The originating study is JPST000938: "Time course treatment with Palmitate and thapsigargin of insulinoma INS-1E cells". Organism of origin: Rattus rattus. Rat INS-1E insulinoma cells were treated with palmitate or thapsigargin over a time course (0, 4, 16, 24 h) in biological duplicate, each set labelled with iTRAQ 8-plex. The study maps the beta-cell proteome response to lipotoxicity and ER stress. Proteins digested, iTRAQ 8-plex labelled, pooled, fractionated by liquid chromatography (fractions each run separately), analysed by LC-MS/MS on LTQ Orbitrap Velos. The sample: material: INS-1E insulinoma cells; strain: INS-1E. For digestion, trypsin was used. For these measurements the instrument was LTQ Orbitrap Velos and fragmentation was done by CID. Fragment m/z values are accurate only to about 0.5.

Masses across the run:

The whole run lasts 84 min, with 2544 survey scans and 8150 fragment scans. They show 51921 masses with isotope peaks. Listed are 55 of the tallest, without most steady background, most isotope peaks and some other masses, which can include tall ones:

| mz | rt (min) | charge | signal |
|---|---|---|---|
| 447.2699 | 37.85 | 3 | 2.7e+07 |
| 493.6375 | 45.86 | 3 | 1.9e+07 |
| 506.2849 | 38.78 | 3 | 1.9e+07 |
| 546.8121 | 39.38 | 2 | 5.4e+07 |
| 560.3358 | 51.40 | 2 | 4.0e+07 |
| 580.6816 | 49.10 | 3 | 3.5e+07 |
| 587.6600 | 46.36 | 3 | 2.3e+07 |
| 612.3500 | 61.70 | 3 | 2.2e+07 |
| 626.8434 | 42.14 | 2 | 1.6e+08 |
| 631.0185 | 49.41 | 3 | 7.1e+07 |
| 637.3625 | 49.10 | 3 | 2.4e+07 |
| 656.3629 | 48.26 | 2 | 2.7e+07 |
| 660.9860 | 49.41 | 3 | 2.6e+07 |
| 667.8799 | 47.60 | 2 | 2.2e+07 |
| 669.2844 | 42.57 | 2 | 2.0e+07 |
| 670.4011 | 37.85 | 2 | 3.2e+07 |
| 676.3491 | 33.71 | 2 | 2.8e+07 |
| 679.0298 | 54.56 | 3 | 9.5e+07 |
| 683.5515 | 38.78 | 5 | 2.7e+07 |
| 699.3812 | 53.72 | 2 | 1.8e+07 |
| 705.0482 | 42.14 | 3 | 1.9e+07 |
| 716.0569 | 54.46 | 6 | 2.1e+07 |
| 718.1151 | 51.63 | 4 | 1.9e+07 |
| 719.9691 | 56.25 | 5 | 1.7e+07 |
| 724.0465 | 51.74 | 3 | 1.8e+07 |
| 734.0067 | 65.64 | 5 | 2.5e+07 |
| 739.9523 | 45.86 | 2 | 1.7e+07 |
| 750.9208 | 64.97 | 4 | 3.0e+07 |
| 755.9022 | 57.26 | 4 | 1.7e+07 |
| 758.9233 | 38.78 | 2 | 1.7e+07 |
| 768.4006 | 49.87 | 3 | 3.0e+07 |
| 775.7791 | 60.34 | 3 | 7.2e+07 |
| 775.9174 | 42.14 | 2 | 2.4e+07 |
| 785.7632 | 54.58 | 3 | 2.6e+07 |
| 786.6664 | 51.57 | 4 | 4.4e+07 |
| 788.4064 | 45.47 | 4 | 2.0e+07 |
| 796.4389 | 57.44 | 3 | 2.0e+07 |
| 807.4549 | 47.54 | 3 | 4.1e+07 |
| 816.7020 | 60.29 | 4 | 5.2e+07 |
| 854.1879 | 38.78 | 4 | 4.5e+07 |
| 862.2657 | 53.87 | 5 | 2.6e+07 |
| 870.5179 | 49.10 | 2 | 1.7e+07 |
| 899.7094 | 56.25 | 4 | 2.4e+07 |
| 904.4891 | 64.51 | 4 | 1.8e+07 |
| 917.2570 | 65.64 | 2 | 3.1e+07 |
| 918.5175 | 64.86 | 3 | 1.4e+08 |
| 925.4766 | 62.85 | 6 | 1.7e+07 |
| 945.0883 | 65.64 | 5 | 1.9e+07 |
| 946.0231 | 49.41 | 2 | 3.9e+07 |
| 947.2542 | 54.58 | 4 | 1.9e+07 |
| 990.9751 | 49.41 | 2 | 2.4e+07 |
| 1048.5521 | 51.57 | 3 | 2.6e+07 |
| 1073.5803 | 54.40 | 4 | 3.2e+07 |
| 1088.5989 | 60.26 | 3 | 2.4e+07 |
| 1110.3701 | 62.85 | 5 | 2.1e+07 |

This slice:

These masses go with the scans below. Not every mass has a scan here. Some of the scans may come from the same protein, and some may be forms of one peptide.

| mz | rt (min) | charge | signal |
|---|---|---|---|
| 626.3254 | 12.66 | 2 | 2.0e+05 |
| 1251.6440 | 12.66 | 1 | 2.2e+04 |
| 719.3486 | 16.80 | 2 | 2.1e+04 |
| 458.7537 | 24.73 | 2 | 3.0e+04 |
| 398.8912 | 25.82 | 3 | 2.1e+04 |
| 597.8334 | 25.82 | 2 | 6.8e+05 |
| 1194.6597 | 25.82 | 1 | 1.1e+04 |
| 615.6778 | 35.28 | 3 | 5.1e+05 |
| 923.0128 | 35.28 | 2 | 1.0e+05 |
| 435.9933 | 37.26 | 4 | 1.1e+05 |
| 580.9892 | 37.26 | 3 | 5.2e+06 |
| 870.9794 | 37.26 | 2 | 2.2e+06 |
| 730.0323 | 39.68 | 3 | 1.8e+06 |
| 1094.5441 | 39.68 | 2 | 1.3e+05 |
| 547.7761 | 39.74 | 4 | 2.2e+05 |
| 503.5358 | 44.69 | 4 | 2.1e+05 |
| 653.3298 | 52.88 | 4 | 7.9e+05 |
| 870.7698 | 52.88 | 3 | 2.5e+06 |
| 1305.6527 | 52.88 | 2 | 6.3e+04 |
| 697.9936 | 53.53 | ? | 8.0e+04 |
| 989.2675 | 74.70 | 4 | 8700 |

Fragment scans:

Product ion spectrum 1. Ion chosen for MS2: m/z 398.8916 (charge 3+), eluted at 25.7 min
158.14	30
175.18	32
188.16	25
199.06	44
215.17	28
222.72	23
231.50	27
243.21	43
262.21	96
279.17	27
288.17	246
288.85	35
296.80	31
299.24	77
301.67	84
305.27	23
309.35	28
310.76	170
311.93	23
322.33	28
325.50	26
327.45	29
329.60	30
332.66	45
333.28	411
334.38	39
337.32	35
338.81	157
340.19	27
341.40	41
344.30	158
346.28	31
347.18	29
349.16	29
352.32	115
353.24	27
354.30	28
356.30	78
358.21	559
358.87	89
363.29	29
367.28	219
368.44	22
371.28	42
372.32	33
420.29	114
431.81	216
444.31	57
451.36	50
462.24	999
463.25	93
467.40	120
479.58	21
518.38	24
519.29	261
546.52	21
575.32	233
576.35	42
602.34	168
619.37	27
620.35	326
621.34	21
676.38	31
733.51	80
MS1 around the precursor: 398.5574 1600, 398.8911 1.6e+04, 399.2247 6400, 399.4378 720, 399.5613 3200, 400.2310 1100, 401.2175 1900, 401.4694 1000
Rank 1: [+304.2054]-DVTLEASR
Posterior probability: 99%
Marked peaks:
175.18: y1
262.21: y2
333.28: y3
462.24: y4
575.32: y5
288.17: y5(2+)
676.38: y6
338.81: y6(2+)
420.29: b1
519.29: b2
620.35: b3
310.76: b3(2+)
733.51: b4
367.28: b4(2+)
431.81: b5(2+)
467.40: b6(2+)
602.34: b3-H2O
358.21: b4-H2O(2+)
463.25: y4 M+1
576.35: y5 M+1
621.34: b3 M+1

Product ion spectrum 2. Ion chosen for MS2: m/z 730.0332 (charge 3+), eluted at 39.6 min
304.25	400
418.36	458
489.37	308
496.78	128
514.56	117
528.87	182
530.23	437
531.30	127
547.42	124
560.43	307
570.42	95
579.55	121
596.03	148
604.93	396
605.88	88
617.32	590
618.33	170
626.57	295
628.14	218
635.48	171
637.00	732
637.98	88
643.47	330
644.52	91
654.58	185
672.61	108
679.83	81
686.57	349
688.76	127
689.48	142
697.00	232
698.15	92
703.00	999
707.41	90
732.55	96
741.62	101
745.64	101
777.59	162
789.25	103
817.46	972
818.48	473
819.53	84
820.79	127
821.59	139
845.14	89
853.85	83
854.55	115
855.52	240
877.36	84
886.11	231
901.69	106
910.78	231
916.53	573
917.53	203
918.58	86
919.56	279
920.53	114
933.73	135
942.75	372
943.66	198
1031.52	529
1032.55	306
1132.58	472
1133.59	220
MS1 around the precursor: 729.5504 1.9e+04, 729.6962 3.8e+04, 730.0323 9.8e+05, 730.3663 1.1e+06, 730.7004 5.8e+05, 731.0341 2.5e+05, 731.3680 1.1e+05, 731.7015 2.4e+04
Rank 1: [+304.2054]-LAAM[+15.9949]PDHTDVSLSPEER
Posterior probability: 99%
Marked peaks:
304.25: y2
530.23: y4
617.32: y5
817.46: y7
916.53: y8
1031.52: y9
1132.58: y10
635.48: y11(2+)
741.62: y13(2+)
886.11: y16(2+)
418.36: b1
489.37: b2
560.43: b3
707.41: b4
919.56: b6
528.87: b7(2+)
579.55: b8(2+)
637.00: b9(2+)
686.57: b10(2+)
689.48: b4-H2O
570.42: b8-H2O(2+)
777.59: b12-H2O(2+)
531.30: y4 M+1
618.33: y5 M+1
818.48: y7 M+1
917.53: y8 M+1
920.53: b6 M+1
1032.55: y9 M+1
1133.59: y10 M+1

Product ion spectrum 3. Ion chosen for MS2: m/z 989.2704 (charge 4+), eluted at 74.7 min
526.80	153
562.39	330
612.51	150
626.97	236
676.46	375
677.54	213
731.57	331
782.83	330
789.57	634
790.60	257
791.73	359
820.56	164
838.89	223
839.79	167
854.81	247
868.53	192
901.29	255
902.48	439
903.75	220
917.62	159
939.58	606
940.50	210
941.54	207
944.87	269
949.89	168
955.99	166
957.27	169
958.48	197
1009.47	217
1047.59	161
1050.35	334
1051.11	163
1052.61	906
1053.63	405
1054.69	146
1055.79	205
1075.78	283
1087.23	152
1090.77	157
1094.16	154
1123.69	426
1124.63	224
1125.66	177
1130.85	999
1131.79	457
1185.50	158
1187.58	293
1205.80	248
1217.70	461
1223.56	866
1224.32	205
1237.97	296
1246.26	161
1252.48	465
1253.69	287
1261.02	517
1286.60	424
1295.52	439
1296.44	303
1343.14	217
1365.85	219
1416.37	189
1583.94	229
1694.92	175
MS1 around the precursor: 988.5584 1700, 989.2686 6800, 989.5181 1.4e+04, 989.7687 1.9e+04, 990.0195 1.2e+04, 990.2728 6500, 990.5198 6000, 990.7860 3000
Rank 1: [+304.2054]-TAFDEAIAELDTLNEESYK[+304.2054]DSTLIM[+15.9949]QLLR
Posterior probability: 99%
Marked peaks:
676.46: y5
789.57: y6
902.48: y7
1090.77: y9
1205.80: y10
901.29: y12(2+)
1009.47: y14(2+)
1130.85: y16(2+)
1237.97: y18(2+)
1295.52: y19(2+)
1416.37: y21(2+)
868.53: b5
939.58: b6
1052.61: b7
1123.69: b8
562.39: b8(2+)
1365.85: b10
1694.92: b13
944.87: y21(3+) or y13(2+)
1187.58: y17(2+) or y10-H2O
677.54: y5 M+1
790.60: y6 M+1
940.50: b6 M+1
1053.63: b7 M+1
1124.63: b8 M+1

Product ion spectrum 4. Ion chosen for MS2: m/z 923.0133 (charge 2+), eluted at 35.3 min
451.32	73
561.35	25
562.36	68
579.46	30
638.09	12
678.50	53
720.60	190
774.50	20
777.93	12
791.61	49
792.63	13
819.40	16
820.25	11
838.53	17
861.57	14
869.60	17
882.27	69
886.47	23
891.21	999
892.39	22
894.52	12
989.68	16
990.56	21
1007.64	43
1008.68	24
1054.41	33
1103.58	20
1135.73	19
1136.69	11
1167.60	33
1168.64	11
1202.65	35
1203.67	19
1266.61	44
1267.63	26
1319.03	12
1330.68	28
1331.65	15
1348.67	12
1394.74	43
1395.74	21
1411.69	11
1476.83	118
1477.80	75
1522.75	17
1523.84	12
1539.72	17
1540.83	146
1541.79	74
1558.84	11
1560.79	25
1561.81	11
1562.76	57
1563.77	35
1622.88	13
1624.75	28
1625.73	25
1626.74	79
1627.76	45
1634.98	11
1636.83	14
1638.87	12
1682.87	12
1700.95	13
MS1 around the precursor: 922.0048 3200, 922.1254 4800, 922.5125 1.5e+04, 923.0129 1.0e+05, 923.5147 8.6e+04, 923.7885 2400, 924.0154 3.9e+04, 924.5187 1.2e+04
Rank 1: [+42.0106]-TM[+15.9949]DK[+304.2054]SELVQK[+304.2054]
Posterior probability: 99%
Marked peaks:
451.32: y1
579.46: y2
678.50: y3
791.61: y4
1007.64: y6
720.60: y7(2+)
1054.41: b6
1167.60: b7
1266.61: b8
1394.74: b9
561.35: y2-H2O
562.36: y2-NH3
774.50: y4-NH3
990.56: y6-NH3
792.63: y4 M+1
1008.68: y6 M+1
1168.64: b7 M+1
1267.63: b8 M+1
1395.74: b9 M+1

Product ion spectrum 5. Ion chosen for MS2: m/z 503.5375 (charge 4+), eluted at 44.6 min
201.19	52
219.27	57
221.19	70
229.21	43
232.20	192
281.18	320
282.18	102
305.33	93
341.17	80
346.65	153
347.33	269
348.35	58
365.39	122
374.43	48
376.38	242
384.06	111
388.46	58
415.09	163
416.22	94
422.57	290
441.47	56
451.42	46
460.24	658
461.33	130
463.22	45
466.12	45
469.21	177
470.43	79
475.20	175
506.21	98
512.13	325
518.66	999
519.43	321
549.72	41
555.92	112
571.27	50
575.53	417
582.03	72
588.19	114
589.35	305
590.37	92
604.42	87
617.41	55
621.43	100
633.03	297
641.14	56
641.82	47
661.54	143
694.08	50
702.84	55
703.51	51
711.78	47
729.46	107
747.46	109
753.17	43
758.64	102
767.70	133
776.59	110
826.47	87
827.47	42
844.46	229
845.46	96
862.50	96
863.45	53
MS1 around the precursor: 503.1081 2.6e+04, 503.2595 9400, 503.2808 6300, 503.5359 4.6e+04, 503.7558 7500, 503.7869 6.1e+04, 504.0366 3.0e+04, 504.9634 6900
Rank 1: no confident match

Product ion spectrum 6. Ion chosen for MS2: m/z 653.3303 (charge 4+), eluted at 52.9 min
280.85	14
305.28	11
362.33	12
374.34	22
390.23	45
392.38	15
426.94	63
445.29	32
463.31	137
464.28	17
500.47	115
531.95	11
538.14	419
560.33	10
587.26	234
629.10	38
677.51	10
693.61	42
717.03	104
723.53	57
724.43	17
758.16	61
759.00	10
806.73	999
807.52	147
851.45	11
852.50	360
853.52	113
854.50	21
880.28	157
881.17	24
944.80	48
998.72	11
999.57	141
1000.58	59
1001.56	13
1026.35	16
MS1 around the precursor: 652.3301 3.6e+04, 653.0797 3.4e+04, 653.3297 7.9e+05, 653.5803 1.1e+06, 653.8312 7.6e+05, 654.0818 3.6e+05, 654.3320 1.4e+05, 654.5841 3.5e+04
Rank 1: [+304.2054]-SAPYEFPEESPIEQLEERR
Posterior probability: 99%
Marked peaks:
629.10: y10(2+)
693.61: y11(2+)
758.16: y12(2+)
806.73: y13(2+)
538.14: y13(3+)
880.28: y14(2+)
587.26: y14(3+)
944.80: y15(2+)
717.03: y17(3+)
463.31: b2
723.53: b4
852.50: b5
426.94: b5(2+)
999.57: b6
500.47: b6(2+)
445.29: b2-H2O
464.28: b2 M+1
724.43: b4 M+1
853.52: b5 M+1
1000.58: b6 M+1

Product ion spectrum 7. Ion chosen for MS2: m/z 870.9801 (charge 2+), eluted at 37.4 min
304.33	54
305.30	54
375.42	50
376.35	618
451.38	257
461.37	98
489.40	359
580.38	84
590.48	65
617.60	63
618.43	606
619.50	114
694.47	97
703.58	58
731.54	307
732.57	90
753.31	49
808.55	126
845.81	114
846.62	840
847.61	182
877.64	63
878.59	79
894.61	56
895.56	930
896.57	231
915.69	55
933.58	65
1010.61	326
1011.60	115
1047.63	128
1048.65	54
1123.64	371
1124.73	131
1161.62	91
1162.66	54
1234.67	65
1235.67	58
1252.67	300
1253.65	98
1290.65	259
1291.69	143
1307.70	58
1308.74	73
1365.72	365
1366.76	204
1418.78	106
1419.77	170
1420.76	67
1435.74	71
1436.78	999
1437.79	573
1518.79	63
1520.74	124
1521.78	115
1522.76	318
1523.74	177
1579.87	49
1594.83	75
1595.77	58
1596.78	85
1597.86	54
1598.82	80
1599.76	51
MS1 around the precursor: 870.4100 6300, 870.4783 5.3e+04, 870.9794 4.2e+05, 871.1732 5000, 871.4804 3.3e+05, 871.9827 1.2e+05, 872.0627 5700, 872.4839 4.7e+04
Rank 1: [+304.2054]-ALELDSNNEK[+304.2054]
Posterior probability: 99%
Marked peaks:
451.38: y1
580.38: y2
694.47: y3
808.55: y4
895.56: y5
1010.61: y6
1123.64: y7
1252.67: y8
1365.72: y9
376.35: b1
489.40: b2
618.43: b3
731.54: b4
846.62: b5
933.58: b6
1047.63: b7
1161.62: b8
1290.65: b9
877.64: y5-H2O
878.59: y5-NH3
1234.67: y8-H2O
915.69: b6-H2O
461.37: a2
590.48: a3
703.58: a4
619.50: b3 M+1
732.57: b4 M+1
847.61: b5 M+1
896.57: y5 M+1
1011.60: y6 M+1
1048.65: b7 M+1
1124.73: y7 M+1
1162.66: b8 M+1
1253.65: y8 M+1
1291.69: b9 M+1
1366.76: y9 M+1

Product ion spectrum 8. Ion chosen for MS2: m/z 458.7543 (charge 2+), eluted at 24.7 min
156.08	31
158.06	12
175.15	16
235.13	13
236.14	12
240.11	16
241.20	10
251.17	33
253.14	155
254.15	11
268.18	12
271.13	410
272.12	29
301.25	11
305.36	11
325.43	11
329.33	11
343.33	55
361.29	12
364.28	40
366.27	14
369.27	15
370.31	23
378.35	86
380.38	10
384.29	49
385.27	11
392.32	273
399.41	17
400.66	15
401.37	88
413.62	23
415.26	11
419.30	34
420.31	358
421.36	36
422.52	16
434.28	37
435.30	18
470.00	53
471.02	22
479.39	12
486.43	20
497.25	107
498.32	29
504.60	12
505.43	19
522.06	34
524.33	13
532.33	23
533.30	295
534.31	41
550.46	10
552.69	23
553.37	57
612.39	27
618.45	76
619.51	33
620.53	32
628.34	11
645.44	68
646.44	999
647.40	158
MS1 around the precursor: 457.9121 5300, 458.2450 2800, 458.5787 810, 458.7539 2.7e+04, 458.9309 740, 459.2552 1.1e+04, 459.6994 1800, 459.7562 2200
Rank 1: none found

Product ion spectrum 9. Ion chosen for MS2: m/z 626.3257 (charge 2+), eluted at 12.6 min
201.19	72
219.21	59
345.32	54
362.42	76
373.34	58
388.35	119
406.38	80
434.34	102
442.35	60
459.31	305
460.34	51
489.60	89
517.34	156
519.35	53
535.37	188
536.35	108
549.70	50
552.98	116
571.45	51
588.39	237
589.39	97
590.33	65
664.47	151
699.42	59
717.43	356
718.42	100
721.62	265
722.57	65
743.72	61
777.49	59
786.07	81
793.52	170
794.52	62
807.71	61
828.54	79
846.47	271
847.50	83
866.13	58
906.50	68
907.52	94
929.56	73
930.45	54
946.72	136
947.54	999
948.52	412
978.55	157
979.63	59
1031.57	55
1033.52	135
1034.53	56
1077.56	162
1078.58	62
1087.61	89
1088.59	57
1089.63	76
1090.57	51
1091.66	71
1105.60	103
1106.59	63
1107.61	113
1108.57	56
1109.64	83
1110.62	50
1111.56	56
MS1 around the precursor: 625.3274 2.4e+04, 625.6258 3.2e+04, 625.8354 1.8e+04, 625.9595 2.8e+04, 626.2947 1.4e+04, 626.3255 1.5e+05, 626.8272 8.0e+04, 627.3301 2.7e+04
Rank 1: [+304.2054]-TEEENAVR
Posterior probability: 99%
Marked peaks:
345.32: y3
459.31: y4
588.39: y5
717.43: y6
846.47: y7
406.38: b1
535.37: b2
664.47: b3
793.52: b4
907.52: b5
978.55: b6
1077.56: b7
442.35: y4-NH3
571.45: y5-NH3
699.42: y6-H2O
828.54: y7-H2O
517.34: b2-H2O
460.34: y4 M+1
589.39: y5 M+1
718.42: y6 M+1
794.52: b4 M+1
847.50: y7 M+1
979.63: b6 M+1
1078.58: b7 M+1

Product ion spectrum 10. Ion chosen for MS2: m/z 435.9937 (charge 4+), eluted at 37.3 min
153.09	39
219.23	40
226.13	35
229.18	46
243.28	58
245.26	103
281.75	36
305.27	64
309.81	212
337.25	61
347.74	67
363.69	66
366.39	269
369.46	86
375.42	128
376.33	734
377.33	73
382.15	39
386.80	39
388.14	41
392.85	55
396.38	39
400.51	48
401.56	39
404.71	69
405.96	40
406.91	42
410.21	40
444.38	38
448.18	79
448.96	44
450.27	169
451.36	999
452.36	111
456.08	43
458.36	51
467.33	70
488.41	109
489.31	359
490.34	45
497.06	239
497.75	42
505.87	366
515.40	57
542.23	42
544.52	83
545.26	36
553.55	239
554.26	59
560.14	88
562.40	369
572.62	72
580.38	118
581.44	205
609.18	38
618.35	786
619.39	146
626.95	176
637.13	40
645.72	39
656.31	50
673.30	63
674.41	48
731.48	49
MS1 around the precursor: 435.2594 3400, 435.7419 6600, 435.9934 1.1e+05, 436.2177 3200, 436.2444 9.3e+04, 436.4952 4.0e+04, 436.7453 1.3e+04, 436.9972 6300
The same neutral mass as scan 7, at another charge and at about the same time. The peaks in common include scan 7's b1, b2, b3, b4, y1 and y2.
Rank 1: [+304.2054]-ALELDSNNEK[+304.2054]
Posterior probability: 99%
Marked peaks:
451.36: y1
580.38: y2
505.87: y6(2+)
562.40: y7(2+)
626.95: y8(2+)
376.33: b1
489.31: b2
245.26: b2(2+)
618.35: b3
309.81: b3(2+)
731.48: b4
366.39: b4(2+)
581.44: b8(2+)
553.55: y7-H2O(2+)
377.33: b1 M+1
452.36: y1 M+1
490.34: b2 M+1
619.39: b3 M+1

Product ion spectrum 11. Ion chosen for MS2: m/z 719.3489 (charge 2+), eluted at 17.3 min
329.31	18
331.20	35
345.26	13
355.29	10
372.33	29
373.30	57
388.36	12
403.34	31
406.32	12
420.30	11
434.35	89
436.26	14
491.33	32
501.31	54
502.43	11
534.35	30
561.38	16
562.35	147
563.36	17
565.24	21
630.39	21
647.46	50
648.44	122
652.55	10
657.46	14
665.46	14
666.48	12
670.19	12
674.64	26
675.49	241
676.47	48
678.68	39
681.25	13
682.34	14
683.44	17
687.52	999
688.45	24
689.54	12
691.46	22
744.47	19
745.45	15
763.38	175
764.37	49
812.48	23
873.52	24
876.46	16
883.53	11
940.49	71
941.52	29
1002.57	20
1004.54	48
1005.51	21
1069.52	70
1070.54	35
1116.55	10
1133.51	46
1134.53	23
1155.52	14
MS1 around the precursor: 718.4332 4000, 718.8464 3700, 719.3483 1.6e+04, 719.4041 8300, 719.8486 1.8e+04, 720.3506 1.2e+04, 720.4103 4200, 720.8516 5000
Rank 1: [+304.2054]-QQWEEEER
Posterior probability: 90%
Marked peaks:
562.35: y4
691.46: y5
563.36: y4 M+1

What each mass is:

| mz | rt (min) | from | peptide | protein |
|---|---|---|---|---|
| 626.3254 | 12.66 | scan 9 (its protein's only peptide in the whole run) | [+304.2054]-TEEENAVR | Map9 (rests on one peptide) |
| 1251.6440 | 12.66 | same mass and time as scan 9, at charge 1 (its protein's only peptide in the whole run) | [+304.2054]-TEEENAVR | Map9 (rests on one peptide) |
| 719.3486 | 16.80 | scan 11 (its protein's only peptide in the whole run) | [+304.2054]-QQWEEEER | Ccdc174 (rests on one peptide) |
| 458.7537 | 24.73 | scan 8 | unknown | - |
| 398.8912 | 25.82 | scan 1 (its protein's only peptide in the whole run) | [+304.2054]-DVTLEASR | Ppp2r2c (or a close relative) (rests on one peptide) |
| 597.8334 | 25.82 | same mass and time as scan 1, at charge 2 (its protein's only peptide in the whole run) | [+304.2054]-DVTLEASR | Ppp2r2c (or a close relative) (rests on one peptide) |
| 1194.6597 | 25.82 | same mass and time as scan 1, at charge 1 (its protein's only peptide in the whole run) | [+304.2054]-DVTLEASR | Ppp2r2c (or a close relative) (rests on one peptide) |
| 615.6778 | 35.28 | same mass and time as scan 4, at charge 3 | [+42.0106]-TM[+15.9949]DK[+304.2054]SELVQK[+304.2054] | Ywhab |
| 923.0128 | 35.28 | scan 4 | [+42.0106]-TM[+15.9949]DK[+304.2054]SELVQK[+304.2054] | Ywhab |
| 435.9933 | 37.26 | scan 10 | [+304.2054]-ALELDSNNEK[+304.2054] | Fkbp4 |
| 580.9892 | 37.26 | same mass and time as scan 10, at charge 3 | [+304.2054]-ALELDSNNEK[+304.2054] | Fkbp4 |
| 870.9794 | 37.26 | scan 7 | [+304.2054]-ALELDSNNEK[+304.2054] | Fkbp4 |
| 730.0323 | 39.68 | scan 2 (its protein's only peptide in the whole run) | [+304.2054]-LAAM[+15.9949]PDHTDVSLSPEER | Stambpl1 (rests on one peptide) |
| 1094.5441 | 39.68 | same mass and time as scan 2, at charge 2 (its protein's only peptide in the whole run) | [+304.2054]-LAAM[+15.9949]PDHTDVSLSPEER | Stambpl1 (rests on one peptide) |
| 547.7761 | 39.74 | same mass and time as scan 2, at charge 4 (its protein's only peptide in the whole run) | [+304.2054]-LAAM[+15.9949]PDHTDVSLSPEER | Stambpl1 (rests on one peptide) |
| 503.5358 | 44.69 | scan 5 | unknown | - |
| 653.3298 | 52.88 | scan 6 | [+304.2054]-SAPYEFPEESPIEQLEERR | Ampd2 |
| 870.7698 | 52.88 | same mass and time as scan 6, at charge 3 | [+304.2054]-SAPYEFPEESPIEQLEERR | Ampd2 |
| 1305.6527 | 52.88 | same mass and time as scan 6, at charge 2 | [+304.2054]-SAPYEFPEESPIEQLEERR | Ampd2 |
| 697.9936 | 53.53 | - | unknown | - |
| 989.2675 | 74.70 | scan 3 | [+304.2054]-TAFDEAIAELDTLNEESYK[+304.2054]DSTLIM[+15.9949]QLLR | Ywhab |

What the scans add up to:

- Scans 3 and 4: 2 peptides of 14-3-3 protein beta/alpha (Ywhab, P35213, Rattus norvegicus). These scans cover residues 2-11 and 196-224 of its 246 residues.